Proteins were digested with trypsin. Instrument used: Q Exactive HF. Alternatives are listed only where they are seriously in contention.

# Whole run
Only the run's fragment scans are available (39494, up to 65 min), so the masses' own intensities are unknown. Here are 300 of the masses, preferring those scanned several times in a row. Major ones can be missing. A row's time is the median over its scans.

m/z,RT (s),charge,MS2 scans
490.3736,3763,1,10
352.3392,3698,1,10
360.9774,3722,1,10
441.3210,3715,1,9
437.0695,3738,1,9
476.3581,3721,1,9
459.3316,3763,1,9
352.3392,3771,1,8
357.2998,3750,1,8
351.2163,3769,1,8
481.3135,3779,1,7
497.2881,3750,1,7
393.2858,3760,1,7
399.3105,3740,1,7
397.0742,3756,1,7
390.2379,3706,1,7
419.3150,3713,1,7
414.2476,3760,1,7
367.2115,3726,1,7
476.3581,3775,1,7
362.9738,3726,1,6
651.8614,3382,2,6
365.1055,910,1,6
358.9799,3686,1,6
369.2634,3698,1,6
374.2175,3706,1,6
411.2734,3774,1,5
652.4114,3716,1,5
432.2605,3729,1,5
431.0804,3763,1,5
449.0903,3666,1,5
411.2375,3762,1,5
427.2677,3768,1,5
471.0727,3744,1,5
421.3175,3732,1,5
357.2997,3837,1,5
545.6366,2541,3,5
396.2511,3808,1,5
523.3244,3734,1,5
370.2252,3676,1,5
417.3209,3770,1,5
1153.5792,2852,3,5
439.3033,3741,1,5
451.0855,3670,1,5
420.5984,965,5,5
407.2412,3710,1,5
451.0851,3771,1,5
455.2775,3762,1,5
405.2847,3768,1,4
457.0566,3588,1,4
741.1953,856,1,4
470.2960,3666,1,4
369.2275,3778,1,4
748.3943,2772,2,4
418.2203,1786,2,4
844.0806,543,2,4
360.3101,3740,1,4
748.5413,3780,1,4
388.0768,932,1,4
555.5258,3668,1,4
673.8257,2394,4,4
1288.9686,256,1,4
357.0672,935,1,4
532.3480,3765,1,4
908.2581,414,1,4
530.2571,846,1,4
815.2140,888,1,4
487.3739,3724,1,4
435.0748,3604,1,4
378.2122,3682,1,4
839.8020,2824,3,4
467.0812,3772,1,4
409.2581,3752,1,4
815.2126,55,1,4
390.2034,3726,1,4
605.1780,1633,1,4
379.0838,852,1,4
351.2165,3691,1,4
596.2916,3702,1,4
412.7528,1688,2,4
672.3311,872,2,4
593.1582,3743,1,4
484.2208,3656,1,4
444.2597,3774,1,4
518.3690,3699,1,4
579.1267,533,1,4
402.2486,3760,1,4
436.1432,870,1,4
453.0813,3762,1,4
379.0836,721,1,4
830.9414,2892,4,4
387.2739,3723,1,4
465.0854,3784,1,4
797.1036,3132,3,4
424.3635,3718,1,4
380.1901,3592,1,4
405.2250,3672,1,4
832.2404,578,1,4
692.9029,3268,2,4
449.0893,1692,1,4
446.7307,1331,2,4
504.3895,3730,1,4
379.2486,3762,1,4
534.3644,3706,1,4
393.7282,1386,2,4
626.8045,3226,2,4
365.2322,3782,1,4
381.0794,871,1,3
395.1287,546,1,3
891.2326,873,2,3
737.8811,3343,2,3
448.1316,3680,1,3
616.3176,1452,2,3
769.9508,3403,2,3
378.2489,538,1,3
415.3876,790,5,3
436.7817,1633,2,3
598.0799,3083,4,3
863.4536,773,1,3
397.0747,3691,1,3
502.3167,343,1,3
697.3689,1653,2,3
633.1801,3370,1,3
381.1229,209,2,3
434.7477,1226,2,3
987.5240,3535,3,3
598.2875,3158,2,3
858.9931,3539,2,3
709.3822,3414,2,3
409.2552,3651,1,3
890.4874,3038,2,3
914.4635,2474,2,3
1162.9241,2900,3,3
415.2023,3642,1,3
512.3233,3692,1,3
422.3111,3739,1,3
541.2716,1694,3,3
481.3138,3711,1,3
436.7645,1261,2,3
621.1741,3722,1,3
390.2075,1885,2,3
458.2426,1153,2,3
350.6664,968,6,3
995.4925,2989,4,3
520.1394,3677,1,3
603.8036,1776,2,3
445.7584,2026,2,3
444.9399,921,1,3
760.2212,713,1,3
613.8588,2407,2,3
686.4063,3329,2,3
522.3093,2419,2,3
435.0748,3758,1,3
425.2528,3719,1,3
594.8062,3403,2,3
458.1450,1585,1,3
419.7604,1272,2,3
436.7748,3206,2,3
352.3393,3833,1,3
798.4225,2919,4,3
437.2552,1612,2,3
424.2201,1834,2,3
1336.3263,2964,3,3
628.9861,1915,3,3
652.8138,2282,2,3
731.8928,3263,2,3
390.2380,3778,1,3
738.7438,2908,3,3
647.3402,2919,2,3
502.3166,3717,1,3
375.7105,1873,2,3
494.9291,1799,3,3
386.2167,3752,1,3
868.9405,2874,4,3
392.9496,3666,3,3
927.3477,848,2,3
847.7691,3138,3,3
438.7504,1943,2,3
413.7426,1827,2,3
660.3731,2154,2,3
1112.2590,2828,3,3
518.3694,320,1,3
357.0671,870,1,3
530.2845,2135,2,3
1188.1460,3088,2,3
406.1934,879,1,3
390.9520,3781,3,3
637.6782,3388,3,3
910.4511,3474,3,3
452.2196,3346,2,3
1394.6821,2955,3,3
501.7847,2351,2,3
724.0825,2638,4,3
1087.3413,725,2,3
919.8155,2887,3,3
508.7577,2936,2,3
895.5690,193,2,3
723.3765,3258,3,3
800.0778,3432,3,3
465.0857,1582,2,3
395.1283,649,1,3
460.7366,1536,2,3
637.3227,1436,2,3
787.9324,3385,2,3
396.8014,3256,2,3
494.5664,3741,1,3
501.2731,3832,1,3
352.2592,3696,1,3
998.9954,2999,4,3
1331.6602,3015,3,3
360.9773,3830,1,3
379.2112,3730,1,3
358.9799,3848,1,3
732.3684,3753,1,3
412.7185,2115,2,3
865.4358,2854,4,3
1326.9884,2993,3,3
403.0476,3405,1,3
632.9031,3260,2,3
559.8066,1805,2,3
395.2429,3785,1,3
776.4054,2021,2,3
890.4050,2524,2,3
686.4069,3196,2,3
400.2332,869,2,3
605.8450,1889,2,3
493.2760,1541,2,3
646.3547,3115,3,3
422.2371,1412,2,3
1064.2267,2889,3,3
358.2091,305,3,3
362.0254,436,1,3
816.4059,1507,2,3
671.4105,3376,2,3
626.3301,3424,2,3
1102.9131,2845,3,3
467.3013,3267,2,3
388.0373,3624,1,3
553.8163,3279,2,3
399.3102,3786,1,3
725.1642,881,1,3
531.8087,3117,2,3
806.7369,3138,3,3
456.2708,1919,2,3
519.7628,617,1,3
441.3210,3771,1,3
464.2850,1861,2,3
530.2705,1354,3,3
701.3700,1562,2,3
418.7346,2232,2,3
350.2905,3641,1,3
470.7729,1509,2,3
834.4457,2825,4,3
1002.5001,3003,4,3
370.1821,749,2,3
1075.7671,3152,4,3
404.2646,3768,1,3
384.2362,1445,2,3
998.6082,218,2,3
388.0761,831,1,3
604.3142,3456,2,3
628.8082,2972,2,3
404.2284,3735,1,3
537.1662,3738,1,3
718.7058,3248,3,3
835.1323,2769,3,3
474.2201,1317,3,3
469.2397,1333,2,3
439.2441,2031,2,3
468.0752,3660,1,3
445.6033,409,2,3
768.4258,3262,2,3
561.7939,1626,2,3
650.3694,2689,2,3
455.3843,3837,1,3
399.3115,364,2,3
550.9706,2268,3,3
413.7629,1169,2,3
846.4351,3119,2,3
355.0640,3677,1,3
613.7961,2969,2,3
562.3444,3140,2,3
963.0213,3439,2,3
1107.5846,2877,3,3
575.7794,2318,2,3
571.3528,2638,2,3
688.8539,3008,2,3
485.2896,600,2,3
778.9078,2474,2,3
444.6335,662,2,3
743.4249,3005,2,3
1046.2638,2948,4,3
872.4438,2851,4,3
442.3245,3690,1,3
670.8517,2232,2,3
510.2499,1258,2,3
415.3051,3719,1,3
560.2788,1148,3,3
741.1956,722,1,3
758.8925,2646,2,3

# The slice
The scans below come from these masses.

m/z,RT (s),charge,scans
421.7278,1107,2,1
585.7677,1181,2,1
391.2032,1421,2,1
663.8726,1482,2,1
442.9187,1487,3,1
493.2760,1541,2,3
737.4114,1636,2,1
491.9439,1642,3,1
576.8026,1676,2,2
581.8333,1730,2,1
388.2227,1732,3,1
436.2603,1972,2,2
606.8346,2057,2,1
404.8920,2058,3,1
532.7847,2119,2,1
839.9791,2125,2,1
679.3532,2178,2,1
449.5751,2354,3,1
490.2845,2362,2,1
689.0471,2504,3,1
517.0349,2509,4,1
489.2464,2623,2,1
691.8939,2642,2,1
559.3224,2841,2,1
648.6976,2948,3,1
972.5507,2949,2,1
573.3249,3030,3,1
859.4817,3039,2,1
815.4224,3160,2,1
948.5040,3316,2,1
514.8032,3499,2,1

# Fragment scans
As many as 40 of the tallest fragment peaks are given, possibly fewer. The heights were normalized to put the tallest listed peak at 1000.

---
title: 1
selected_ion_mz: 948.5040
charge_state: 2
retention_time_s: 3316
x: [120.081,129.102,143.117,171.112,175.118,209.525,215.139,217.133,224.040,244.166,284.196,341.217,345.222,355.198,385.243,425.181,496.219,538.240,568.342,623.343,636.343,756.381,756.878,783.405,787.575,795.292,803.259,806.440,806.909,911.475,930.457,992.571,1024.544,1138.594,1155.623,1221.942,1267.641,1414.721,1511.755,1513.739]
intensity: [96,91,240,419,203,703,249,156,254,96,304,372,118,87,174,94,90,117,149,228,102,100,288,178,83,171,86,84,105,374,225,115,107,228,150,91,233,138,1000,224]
Putative peptide: AVLTPFENLQFYQAVR (firm)
Explained peaks:
- 175.118: y1
- 345.222: y3
- 636.343: y5
- 783.405: y6
- 911.475: y7
- 1024.544: y8
- 1138.594: y9
- 1267.641: y10
- 1414.721: y11
- 1511.755: y12
- 756.381: y12++
- 806.909: y13++
- 171.112: b2
- 284.196: b3
- 385.243: b4
- 143.117: a2
- 215.139: int LT
- 120.081: imm F

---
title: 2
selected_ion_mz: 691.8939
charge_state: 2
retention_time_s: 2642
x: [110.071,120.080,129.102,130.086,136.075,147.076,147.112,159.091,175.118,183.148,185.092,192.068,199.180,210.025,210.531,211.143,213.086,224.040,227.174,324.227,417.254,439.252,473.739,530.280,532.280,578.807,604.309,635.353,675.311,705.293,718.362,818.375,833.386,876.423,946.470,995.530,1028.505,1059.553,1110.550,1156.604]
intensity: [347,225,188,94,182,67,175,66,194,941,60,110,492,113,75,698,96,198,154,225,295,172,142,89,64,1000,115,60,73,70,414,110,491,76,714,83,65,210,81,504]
Putative peptide: ILPIIDWDNRK (firm)
Explained peaks:
- 147.112: y1
- 417.254: y3
- 532.280: y4
- 718.362: y5
- 833.386: y6
- 946.470: y7
- 473.739: y7++
- 1059.553: y8
- 530.280: y8++
- 1156.604: y9
- 578.807: y9++
- 635.353: y10++
- 227.174: b2
- 324.227: b3
- 129.102: y1-H2O
- 130.086: y1-NH3
- 199.180: a2
- 183.148: int LP-CO
- 211.143: int LP
- 439.252: int PIID
- 159.091: imm W

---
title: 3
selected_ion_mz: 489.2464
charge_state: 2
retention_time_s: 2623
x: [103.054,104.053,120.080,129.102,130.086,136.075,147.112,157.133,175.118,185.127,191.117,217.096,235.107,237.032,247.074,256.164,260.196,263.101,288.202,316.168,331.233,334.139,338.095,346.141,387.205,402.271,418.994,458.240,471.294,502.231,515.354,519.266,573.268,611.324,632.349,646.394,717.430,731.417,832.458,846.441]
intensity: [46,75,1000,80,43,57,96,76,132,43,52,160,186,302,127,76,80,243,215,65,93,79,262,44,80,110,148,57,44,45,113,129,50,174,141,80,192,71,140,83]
Putative peptide: MDVLAWSR (firm)
Explained peaks:
- 175.118: y1
- 519.266: y4
- 632.349: y5
- 731.417: y6
- 846.441: y7
- 247.074: b2
- 346.141: b3
- 104.053: imm M

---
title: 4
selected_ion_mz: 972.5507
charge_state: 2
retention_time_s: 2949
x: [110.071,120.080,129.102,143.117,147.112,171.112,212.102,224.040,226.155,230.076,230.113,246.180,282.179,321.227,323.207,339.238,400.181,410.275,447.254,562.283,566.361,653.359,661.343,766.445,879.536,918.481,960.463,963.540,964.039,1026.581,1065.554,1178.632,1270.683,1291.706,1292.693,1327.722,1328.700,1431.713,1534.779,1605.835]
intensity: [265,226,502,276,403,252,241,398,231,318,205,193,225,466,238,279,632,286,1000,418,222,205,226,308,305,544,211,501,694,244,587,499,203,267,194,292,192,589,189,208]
Putative peptide: KPLANELLFGSLVDGGSVK (good)
Explained peaks:
- 147.112: y1
- 246.180: y2
- 447.254: y5
- 562.283: y6
- 661.343: y7
- 918.481: y10
- 1065.554: y11
- 1178.632: y12
- 1291.706: y13
- 1605.835: y16
- 226.155: b2
- 339.238: b3
- 410.275: b4
- 653.359: b6
- 766.445: b7
- 879.536: b8
- 1026.581: b9
- 129.102: y1-H2O
- 321.227: b3-H2O
- 963.540: prec-H2O++
- 964.039: prec-NH3++
- 230.076: int DGG
- 282.179: int PLA
- 120.080: imm F

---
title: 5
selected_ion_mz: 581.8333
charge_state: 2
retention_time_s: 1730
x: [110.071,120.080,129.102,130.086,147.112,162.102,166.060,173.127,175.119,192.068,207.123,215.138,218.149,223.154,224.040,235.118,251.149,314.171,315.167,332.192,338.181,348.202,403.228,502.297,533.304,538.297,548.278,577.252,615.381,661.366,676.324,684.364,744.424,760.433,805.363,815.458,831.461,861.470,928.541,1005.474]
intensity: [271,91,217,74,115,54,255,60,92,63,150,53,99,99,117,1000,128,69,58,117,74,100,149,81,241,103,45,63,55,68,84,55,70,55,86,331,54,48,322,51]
Putative peptide: PHLAELVANAK (firm)
Explained peaks:
- 147.112: y1
- 218.149: y2
- 332.192: y3
- 403.228: y4
- 502.297: y5
- 615.381: y6
- 744.424: y7
- 815.458: y8
- 928.541: y9
- 533.304: y10++
- 235.118: b2
- 348.202: b3
- 548.278: b5
- 661.366: b6
- 760.433: b7
- 831.461: b8
- 129.102: y1-H2O
- 130.086: y1-NH3
- 315.167: y3-NH3
- 207.123: a2
- 223.154: int HL-CO
- 251.149: int HL
- 314.171: int LAE
- 110.071: imm H

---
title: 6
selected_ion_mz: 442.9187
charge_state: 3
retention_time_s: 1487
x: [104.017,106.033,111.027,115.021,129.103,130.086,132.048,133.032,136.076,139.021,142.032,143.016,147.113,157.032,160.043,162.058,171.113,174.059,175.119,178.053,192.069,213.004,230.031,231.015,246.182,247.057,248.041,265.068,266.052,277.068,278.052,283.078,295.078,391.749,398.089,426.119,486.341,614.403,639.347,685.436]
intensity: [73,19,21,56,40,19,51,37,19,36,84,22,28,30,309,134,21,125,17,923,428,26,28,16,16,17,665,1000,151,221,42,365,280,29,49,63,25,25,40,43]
Putative peptide: TRVPELEQQVK (tentative)
Explained peaks:
- 147.113: y1
- 246.182: y2
- 129.103: y1-H2O
- 130.086: y1-NH3

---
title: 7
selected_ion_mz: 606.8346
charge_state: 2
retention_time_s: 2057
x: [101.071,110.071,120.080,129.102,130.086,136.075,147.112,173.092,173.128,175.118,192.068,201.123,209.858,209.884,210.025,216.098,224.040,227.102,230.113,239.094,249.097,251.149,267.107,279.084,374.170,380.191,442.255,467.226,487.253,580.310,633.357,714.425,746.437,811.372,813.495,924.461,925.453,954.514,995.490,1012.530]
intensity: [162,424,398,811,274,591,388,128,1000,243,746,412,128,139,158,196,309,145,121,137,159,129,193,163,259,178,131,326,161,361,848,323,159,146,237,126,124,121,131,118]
Putative peptide: TVEHIPEFIK (firm)
Explained peaks:
- 147.112: y1
- 633.357: y5
- 746.437: y6
- 442.255: y7++
- 1012.530: y8
- 201.123: b2
- 467.226: b4
- 580.310: b5
- 129.102: y1-H2O
- 130.086: y1-NH3
- 173.128: a2
- 227.102: int PE
- 249.097: int EH-H2O
- 251.149: int HI
- 267.107: int EH
- 374.170: int PEF
- 380.191: int EHI
- 487.253: int IPEF
- 110.071: imm H
- 120.080: imm F

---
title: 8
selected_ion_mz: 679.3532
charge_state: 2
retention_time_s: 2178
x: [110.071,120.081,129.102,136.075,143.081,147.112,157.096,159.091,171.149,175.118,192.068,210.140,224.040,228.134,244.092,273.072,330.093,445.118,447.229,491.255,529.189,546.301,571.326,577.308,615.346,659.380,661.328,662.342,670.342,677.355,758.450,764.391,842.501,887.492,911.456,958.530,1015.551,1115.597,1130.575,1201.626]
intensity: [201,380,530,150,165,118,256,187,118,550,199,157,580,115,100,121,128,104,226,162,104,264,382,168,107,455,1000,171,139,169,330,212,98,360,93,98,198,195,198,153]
Putative peptide: GVADGAEVLVSNAR (good)
Explained peaks:
- 175.118: y1
- 447.229: y4
- 546.301: y5
- 659.380: y6
- 758.450: y7
- 887.492: y8
- 958.530: y9
- 1015.551: y10
- 1130.575: y11
- 1201.626: y12
- 157.096: b2
- 228.134: b3
- 129.102: a2
- 670.342: prec-H2O++
- 244.092: int ADG

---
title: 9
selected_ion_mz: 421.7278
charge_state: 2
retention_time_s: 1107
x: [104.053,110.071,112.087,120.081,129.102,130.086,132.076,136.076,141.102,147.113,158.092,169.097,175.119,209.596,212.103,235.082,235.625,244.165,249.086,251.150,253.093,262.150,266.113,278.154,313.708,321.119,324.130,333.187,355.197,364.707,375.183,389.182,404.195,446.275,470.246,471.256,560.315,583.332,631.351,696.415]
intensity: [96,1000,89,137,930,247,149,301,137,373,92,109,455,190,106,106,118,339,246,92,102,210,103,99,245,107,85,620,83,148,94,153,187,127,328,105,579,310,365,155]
Putative peptide: NPANIASR (firm)
Explained peaks:
- 175.119: y1
- 262.150: y2
- 333.187: y3
- 446.275: y4
- 560.315: y5
- 631.351: y6
- 364.707: y7++
- 212.103: b2
- 158.092: y1-NH3
- 266.113: b3-NH3
- 112.087: imm R-NH3

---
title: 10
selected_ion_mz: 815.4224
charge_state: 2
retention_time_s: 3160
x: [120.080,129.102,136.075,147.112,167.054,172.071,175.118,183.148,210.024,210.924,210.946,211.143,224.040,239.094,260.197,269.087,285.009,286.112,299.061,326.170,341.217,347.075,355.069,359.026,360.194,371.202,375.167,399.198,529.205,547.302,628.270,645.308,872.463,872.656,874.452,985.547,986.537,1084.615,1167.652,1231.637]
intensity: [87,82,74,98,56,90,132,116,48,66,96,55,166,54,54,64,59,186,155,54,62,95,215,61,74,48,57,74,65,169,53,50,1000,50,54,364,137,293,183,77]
Putative peptide: GNNLM[Oxidation]VLPLDQMLR (firm)
Explained peaks:
- 175.118: y1
- 547.302: y4
- 872.463: y7
- 985.547: y8
- 1084.615: y9
- 1231.637: y10
- 172.071: b2
- 286.112: b3
- 399.198: b4
- 645.308: b6
- 1167.652: y10-CH4SO
- 269.087: b3-NH3
- 529.205: b5-NH3
- 628.270: b6-NH3
- 371.202: a4
- 183.148: int LP-CO
- 211.143: int LP
- 326.170: int PLD
- 360.194: int LM[Oxidation]V
- 375.167: int NLM[Oxidation]

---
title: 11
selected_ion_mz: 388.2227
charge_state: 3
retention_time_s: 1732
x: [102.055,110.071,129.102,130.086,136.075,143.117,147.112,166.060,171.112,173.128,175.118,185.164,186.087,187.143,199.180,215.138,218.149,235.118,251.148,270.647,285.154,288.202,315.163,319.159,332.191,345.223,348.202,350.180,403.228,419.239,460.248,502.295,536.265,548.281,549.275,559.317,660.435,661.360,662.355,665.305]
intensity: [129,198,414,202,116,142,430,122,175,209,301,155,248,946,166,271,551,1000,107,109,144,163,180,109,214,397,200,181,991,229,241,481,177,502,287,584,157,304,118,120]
The same neutral mass as scan 5, in a different charge state and at about the same time. The peaks in common include that scan's b3, b5, b6, y1, y2, y3, y4 and y5.
Putative peptide: PHLAELVANAK (firm)
Explained peaks:
- 147.112: y1
- 218.149: y2
- 332.191: y3
- 403.228: y4
- 502.295: y5
- 235.118: b2
- 348.202: b3
- 419.239: b4
- 548.281: b5
- 661.360: b6
- 129.102: y1-H2O
- 130.086: y1-NH3
- 315.163: y3-NH3
- 143.117: int VA-CO
- 171.112: int VA
- 186.087: int AN
- 251.148: int HL
- 285.154: int VAN
- 102.055: imm E
- 110.071: imm H

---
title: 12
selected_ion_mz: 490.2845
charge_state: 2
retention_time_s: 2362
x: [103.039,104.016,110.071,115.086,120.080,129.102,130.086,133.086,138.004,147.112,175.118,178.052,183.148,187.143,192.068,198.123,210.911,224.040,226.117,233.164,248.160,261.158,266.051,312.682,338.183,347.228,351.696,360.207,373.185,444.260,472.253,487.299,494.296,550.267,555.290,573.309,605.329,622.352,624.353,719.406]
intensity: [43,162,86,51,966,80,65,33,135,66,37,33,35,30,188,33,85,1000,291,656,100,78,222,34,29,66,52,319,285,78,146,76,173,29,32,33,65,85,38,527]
Putative peptide: FLPQFVTK (firm)
Explained peaks:
- 147.112: y1
- 248.160: y2
- 347.228: y3
- 494.296: y4
- 622.352: y5
- 719.406: y6
- 360.207: y6++
- 261.158: b2
- 129.102: y1-H2O
- 130.086: y1-NH3
- 605.329: y5-NH3
- 351.696: y6-NH3++
- 233.164: a2
- 198.123: int PQ-CO
- 226.117: int PQ
- 373.185: int PQF
- 472.253: int PQFV
- 120.080: imm F

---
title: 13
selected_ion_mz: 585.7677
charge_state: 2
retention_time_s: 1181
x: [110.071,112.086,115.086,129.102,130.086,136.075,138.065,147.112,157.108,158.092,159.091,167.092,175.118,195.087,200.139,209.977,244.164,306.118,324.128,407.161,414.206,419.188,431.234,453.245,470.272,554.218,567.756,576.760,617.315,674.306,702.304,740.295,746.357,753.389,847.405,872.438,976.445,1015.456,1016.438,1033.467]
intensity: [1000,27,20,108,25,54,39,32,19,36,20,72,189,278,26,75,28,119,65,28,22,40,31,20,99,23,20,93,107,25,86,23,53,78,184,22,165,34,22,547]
Putative peptide: HGETEWNAAR (firm)
Explained peaks:
- 175.118: y1
- 431.234: y4
- 617.315: y5
- 746.357: y6
- 847.405: y7
- 976.445: y8
- 1033.467: y9
- 195.087: b2
- 324.128: b3
- 554.218: b5
- 740.295: b6
- 157.108: y1-H2O
- 158.092: y1-NH3
- 414.206: y4-NH3
- 1015.456: y9-H2O
- 1016.438: y9-NH3
- 306.118: b3-H2O
- 407.161: b4-H2O
- 167.092: a2
- 576.760: prec-H2O++
- 110.071: imm H
- 112.086: imm R-NH3
- 159.091: imm W
Likely co-fragmented peptide: MMRPGEPPTR [z=2] - b3 419.188, y4 470.272, b6 702.304, y7 753.389

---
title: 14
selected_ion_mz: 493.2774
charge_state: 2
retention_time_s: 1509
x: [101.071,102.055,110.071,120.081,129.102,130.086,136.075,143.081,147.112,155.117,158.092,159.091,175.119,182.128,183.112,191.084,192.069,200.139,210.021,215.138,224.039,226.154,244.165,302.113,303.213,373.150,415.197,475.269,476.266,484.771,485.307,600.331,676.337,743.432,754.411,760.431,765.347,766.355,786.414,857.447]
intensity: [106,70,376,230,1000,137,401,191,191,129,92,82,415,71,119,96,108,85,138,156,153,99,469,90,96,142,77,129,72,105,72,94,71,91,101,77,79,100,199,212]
Putative peptide: KAWDLQPK (firm)
Explained peaks:
- 147.112: y1
- 244.165: y2
- 485.307: y4
- 600.331: y5
- 786.414: y6
- 857.447: y7
- 200.139: b2
- 129.102: y1-H2O
- 130.086: y1-NH3
- 226.154: y2-H2O
- 182.128: b2-H2O
- 183.112: b2-NH3
- 373.150: int AWD
- 415.197: int WDL
- 101.071: imm Q
- 159.091: imm W

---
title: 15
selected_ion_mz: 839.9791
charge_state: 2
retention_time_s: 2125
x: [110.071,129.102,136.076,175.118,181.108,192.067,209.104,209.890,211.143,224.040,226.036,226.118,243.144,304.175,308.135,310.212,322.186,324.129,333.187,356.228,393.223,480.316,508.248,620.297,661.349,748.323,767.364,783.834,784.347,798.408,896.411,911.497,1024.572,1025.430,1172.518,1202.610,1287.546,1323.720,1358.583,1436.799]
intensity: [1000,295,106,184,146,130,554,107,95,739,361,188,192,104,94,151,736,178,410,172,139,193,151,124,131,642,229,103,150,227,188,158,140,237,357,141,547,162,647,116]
Putative peptide: NKLDALLIHSGELQK (good)
Explained peaks:
- 661.349: y6
- 798.408: y7
- 911.497: y8
- 1024.572: y9
- 1323.720: y12
- 1436.799: y13
- 243.144: b2
- 356.228: b3
- 129.102: y1-H2O
- 226.118: b2-NH3
- 110.071: imm H

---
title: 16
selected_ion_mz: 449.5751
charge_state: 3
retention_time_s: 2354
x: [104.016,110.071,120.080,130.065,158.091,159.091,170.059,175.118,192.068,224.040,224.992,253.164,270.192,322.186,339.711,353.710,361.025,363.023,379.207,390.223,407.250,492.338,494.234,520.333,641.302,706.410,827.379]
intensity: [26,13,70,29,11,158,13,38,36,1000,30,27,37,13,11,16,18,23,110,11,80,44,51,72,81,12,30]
Putative peptide: LRHIWFDGFR (firm)
Explained peaks:
- 175.118: y1
- 322.186: y2
- 379.207: y3
- 494.234: y4
- 641.302: y5
- 827.379: y6
- 270.192: b2
- 407.250: b3
- 520.333: b4
- 706.410: b5
- 353.710: b5++
- 158.091: y1-NH3
- 253.164: b2-NH3
- 390.223: b3-NH3
- 492.338: a4
- 110.071: imm H
- 120.080: imm F
- 159.091: imm W

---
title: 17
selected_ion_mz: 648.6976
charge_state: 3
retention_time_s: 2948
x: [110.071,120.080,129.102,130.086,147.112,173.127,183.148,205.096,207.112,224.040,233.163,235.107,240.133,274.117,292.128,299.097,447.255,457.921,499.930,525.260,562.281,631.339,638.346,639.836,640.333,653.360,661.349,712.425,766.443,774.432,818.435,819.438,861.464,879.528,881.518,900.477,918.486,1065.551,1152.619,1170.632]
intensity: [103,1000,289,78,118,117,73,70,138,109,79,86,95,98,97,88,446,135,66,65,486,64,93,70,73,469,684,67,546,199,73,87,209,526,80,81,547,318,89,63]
The same neutral mass as scan 4, at another charge and at about the same time. The peaks in common include that scan's b7, b8, y1, y5, y6, y7, y10 and y11.
Putative peptide: KPLANELLFGSLVDGGSVK (firm)
Explained peaks:
- 147.112: y1
- 447.255: y5
- 562.281: y6
- 661.349: y7
- 774.432: y8
- 861.464: y9
- 918.486: y10
- 1065.551: y11
- 653.360: b6
- 766.443: b7
- 879.528: b8
- 129.102: y1-H2O
- 130.086: y1-NH3
- 900.477: y10-H2O
- 205.096: int FG
- 274.117: int FGS-H2O
- 292.128: int FGS
- 638.346: int PLANEL
- 120.080: imm F

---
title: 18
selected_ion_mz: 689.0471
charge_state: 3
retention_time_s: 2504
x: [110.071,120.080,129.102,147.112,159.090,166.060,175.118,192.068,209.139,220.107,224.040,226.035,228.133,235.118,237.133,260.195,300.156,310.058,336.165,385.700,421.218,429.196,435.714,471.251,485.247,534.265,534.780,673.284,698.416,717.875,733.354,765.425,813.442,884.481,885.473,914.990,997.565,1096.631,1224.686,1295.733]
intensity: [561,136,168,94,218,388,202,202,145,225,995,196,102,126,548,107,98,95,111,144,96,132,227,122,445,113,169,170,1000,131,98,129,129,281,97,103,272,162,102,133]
Putative peptide: VHADLPHAQVIADPLEAIR (firm)
Explained peaks:
- 175.118: y1
- 698.416: y6
- 813.442: y7
- 884.481: y8
- 997.565: y9
- 1096.631: y10
- 1224.686: y11
- 1295.733: y12
- 765.425: y14++
- 914.990: y17++
- 237.133: b2
- 385.700: b7++
- 421.218: b8++
- 485.247: b9++
- 534.780: b10++
- 471.251: y4-NH3
- 209.139: a2
- 228.133: int QV
- 235.118: int PH
- 300.156: int ADL
- 110.071: imm H

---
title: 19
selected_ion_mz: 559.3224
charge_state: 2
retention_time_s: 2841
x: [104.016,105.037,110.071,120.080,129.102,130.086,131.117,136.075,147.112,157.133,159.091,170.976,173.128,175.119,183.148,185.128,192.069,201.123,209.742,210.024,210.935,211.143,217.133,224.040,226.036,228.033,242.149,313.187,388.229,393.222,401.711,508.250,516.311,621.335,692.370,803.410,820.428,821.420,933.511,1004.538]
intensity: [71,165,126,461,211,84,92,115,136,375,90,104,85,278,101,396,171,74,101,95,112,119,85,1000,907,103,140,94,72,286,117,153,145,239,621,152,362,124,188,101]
Putative peptide: LALQALDFAR (firm)
Explained peaks:
- 175.119: y1
- 393.222: y3
- 508.250: y4
- 621.335: y5
- 692.370: y6
- 820.428: y7
- 933.511: y8
- 185.128: b2
- 401.711: y7-H2O++
- 157.133: a2
- 242.149: int LQ
- 313.187: int ALQ
- 120.080: imm F

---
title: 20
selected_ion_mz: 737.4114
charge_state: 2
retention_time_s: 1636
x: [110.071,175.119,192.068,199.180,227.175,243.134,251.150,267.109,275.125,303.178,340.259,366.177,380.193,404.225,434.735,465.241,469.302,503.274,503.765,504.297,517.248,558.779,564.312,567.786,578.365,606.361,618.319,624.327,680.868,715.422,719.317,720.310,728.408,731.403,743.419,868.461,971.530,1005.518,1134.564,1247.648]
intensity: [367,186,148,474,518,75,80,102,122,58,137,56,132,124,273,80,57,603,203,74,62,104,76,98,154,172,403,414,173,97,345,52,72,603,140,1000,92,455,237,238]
Putative peptide: IILEHHIDVTGAR (firm)
Explained peaks:
- 175.119: y1
- 303.178: y3
- 404.225: y4
- 618.319: y6
- 731.403: y7
- 868.461: y8
- 434.735: y8++
- 1005.518: y9
- 1134.564: y10
- 567.786: y10++
- 1247.648: y11
- 624.327: y11++
- 680.868: y12++
- 227.175: b2
- 340.259: b3
- 469.302: b4
- 606.361: b5
- 743.419: b6
- 971.530: b8
- 558.779: y10-H2O++
- 199.180: a2
- 578.365: a5
- 715.422: a6
- 728.408: prec-H2O++
- 243.134: int LE
- 251.150: int HI
- 267.109: int EH
- 275.125: int HH
- 366.177: int HID
- 380.193: int LEH
- 517.248: int LEHH
- 110.071: imm H

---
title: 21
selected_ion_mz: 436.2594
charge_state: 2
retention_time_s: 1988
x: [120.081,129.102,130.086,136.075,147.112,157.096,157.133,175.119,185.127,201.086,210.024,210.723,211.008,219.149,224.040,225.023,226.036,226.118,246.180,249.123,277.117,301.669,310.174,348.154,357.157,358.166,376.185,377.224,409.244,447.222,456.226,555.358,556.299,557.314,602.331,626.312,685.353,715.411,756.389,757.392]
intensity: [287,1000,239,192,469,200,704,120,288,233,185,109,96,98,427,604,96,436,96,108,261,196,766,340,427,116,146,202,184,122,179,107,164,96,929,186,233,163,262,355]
Putative peptide: GVIPQMVK (fair)
Explained peaks:
- 147.112: y1
- 246.180: y2
- 377.224: y3
- 602.331: y5
- 301.669: y5++
- 715.411: y6
- 157.096: b2
- 130.086: y1-NH3
- 129.102: a2
- 357.157: int PQM
- 456.226: int PQMV

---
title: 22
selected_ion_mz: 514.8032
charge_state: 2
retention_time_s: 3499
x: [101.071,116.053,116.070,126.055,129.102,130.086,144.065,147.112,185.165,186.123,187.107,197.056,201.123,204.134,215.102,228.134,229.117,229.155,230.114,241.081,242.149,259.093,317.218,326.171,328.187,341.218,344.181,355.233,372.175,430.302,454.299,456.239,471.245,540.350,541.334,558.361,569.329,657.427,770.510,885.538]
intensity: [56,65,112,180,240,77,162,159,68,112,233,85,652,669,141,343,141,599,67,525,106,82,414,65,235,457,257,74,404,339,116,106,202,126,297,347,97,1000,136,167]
Putative peptide: [Acetyl]-TDIVQLLGK (firm)
Explained peaks:
- 147.112: y1
- 204.134: y2
- 317.218: y3
- 430.302: y4
- 558.361: y5
- 657.427: y6
- 770.510: y7
- 885.538: y8
- 144.065: b1
- 259.093: b2
- 372.175: b3
- 471.245: b4
- 129.102: y1-H2O
- 130.086: y1-NH3
- 186.123: y2-H2O
- 187.107: y2-NH3
- 541.334: y5-NH3
- 241.081: b2-H2O
- 116.070: a1
- 344.181: a3
- 201.123: int DI-CO
- 228.134: int VQ
- 229.117: int DI
- 242.149: int QL
- 328.187: int DIV
- 341.218: int IVQ
- 355.233: int QLL
- 454.299: int IVQL
- 101.071: imm Q

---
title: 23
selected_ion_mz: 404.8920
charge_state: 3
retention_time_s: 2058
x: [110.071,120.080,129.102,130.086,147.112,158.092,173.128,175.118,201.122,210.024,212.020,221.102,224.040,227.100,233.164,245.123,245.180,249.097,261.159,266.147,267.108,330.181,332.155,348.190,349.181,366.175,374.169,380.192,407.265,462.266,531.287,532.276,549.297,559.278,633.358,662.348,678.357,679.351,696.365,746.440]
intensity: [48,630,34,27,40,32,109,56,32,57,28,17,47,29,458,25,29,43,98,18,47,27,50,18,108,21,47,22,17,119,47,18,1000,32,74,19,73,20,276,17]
The same neutral mass as scan 7, in a different charge state and at about the same time. Recurring here: that scan's b2, y1, y5 and y6.
Putative peptide: TVEHIPEFIK (firm)
Explained peaks:
- 147.112: y1
- 407.265: y3
- 633.358: y5
- 746.440: y6
- 201.122: b2
- 129.102: y1-H2O
- 130.086: y1-NH3
- 330.181: b6-H2O++
- 173.128: a2
- 366.175: int VEH
- 374.169: int PEF
- 380.192: int EHI
- 110.071: imm H
- 120.080: imm F

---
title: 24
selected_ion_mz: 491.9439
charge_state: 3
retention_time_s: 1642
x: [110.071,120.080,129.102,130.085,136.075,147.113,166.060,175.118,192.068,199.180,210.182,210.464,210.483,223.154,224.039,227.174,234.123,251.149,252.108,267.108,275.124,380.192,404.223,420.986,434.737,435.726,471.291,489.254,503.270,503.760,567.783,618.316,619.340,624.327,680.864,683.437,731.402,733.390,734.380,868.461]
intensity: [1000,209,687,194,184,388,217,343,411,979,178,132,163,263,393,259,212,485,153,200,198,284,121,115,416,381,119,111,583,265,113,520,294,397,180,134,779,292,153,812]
The same neutral mass as scan 20, in a different charge state and at about the same time. Shared peaks include that scan's y4, y6, y7, y8, y8++, y10++, y11++ and y12++.
Putative peptide: IILEHHIDVTGAR (firm)
Explained peaks:
- 175.118: y1
- 404.223: y4
- 618.316: y6
- 731.402: y7
- 868.461: y8
- 434.737: y8++
- 567.783: y10++
- 624.327: y11++
- 680.864: y12++
- 227.174: b2
- 199.180: a2
- 223.154: int HI-CO
- 251.149: int HI
- 267.108: int EH
- 275.124: int HH
- 380.192: int LEH
- 110.071: imm H

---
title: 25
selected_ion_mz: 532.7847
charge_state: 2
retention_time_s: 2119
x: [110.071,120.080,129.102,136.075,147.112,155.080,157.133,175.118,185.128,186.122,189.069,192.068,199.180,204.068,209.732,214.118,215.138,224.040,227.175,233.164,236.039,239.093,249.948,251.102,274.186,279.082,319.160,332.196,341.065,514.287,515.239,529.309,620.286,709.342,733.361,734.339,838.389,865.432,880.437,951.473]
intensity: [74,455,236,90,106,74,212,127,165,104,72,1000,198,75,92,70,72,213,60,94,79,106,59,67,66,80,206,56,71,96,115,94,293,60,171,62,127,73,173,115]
Putative peptide: LAFLSEQEK (firm)
Explained peaks:
- 147.112: y1
- 620.286: y5
- 880.437: y7
- 951.473: y8
- 185.128: b2
- 332.196: b3
- 129.102: y1-H2O
- 515.239: y4-H2O
- 157.133: a2
- 120.080: imm F

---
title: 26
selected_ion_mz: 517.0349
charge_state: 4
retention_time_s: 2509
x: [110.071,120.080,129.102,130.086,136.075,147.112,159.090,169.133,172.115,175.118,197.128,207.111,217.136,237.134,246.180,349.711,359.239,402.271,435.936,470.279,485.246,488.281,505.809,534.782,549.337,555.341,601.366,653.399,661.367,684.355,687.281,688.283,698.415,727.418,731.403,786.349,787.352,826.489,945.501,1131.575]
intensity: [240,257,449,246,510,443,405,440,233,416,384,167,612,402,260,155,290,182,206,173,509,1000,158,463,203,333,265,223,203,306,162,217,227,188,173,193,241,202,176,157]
Same neutral mass as scan 18, in a different charge state and at about the same time. Recurring here: that scan's b2, b9++, b10++, y1 and y6.
Putative peptide: VHADLPHAQVIADPLEAIR (good)
Explained peaks:
- 175.118: y1
- 359.239: y3
- 488.281: y4
- 601.366: y5
- 698.415: y6
- 349.711: y6++
- 237.134: b2
- 485.246: b9++
- 534.782: b10++
- 684.355: b13++
- 110.071: imm H

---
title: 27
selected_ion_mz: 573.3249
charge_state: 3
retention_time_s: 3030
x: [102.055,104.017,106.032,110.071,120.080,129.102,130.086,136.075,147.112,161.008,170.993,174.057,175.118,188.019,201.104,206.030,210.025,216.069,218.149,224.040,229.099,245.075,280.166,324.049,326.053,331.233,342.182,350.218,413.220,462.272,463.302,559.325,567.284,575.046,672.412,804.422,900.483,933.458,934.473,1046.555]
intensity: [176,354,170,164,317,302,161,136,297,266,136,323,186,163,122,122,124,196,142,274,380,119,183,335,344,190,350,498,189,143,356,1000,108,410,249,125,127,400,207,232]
Putative peptide: LVHLPEDELLPMLAK (firm)
Explained peaks:
- 147.112: y1
- 218.149: y2
- 331.233: y3
- 462.272: y4
- 559.325: y5
- 280.166: y5++
- 672.412: y6
- 350.218: b3
- 463.302: b4
- 804.422: b7
- 933.458: b8
- 1046.555: b9
- 129.102: y1-H2O
- 130.086: y1-NH3
- 201.104: int PM-CO
- 229.099: int PM
- 245.075: int ED
- 342.182: int LPM
- 413.220: int PMLA
- 102.055: imm E
- 110.071: imm H

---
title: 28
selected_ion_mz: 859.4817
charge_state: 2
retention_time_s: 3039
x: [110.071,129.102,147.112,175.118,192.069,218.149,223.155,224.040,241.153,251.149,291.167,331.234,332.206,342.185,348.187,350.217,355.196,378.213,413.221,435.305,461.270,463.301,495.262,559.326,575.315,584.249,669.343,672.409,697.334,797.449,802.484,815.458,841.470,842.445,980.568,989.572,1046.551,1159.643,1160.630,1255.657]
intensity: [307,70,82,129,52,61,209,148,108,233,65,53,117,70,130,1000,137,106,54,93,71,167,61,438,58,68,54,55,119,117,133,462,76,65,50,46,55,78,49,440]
Same neutral mass as scan 27, at another charge and at about the same time. The peaks in common include that scan's b3, b4, b9, y1, y2, y3, y5 and y6.
Putative peptide: LVHLPEDELLPMLAK (firm)
Explained peaks:
- 147.112: y1
- 218.149: y2
- 331.234: y3
- 559.326: y5
- 672.409: y6
- 1255.657: y11
- 350.217: b3
- 463.301: b4
- 1046.551: b9
- 1159.643: b10
- 129.102: y1-H2O
- 332.206: b3-H2O
- 435.305: a4
- 223.155: int HL-CO
- 251.149: int HL
- 342.185: int LPM
- 413.221: int PMLA
- 697.334: int PEDELL
- 110.071: imm H

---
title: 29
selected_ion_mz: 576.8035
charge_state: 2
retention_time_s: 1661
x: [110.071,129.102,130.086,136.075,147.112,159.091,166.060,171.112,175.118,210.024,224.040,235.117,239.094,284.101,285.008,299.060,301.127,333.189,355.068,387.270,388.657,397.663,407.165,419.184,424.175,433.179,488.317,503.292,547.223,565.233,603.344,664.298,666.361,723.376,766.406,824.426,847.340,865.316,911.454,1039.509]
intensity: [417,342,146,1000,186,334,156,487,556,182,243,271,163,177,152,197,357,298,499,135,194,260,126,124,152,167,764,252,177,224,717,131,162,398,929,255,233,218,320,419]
Putative peptide: IGASTGYGLASR (firm)
Explained peaks:
- 175.118: y1
- 333.189: y3
- 503.292: y5
- 666.361: y6
- 723.376: y7
- 824.426: y8
- 911.454: y9
- 1039.509: y11
- 171.112: b2
- 136.075: imm Y

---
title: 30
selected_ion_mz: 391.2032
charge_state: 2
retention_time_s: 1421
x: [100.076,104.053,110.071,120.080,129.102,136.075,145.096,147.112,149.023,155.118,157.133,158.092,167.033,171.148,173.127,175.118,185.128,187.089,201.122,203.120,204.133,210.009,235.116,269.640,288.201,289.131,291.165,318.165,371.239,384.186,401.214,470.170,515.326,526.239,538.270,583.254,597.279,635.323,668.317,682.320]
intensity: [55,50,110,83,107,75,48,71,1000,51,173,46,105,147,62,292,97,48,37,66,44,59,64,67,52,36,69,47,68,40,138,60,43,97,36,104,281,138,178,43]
Putative peptide: LAAGYMR (fair)
Explained peaks:
- 175.118: y1
- 526.239: y4
- 597.279: y5
- 668.317: y6
- 185.128: b2
- 158.092: y1-NH3
- 289.131: y2-NH3
- 157.133: a2
- 104.053: imm M
- 136.075: imm Y

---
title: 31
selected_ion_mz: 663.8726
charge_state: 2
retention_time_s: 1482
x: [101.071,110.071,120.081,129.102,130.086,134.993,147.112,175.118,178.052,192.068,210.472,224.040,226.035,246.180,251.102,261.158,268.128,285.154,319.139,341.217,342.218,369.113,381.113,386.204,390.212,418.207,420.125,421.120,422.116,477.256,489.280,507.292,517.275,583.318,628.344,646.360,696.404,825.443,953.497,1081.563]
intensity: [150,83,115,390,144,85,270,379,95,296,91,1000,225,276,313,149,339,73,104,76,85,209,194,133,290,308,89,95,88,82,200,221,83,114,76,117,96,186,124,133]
Putative peptide: TRVPELEQQVK (firm)
Explained peaks:
- 147.112: y1
- 246.180: y2
- 583.318: b5
- 696.404: b6
- 825.443: b7
- 953.497: b8
- 477.256: b8++
- 1081.563: b9
- 129.102: y1-H2O
- 130.086: y1-NH3
- 101.071: imm Q

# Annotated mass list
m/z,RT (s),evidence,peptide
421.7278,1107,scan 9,NPANIASR
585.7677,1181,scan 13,HGETEWNAAR
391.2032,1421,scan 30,LAAGYMR (uncertain)
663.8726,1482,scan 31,TRVPELEQQVK
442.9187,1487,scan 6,TRVPELEQQVK (uncertain)
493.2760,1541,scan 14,KAWDLQPK
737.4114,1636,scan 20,IILEHHIDVTGAR
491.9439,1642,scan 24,IILEHHIDVTGAR
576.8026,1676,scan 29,IGASTGYGLASR
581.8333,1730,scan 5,PHLAELVANAK
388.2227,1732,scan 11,PHLAELVANAK
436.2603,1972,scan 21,GVIPQMVK (uncertain)
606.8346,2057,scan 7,TVEHIPEFIK
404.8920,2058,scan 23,TVEHIPEFIK
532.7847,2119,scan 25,LAFLSEQEK
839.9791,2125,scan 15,NKLDALLIHSGELQK
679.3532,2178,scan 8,GVADGAEVLVSNAR
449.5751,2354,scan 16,LRHIWFDGFR
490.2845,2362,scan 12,FLPQFVTK
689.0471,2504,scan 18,VHADLPHAQVIADPLEAIR
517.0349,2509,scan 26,VHADLPHAQVIADPLEAIR
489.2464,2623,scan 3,MDVLAWSR
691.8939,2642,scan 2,ILPIIDWDNRK
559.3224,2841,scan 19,LALQALDFAR
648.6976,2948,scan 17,KPLANELLFGSLVDGGSVK
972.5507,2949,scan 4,KPLANELLFGSLVDGGSVK
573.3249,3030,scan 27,LVHLPEDELLPMLAK
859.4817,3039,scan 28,LVHLPEDELLPMLAK
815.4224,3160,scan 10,GNNLM[Oxidation]VLPLDQMLR
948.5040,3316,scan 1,AVLTPFENLQFYQAVR
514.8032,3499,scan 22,[Acetyl]-TDIVQLLGK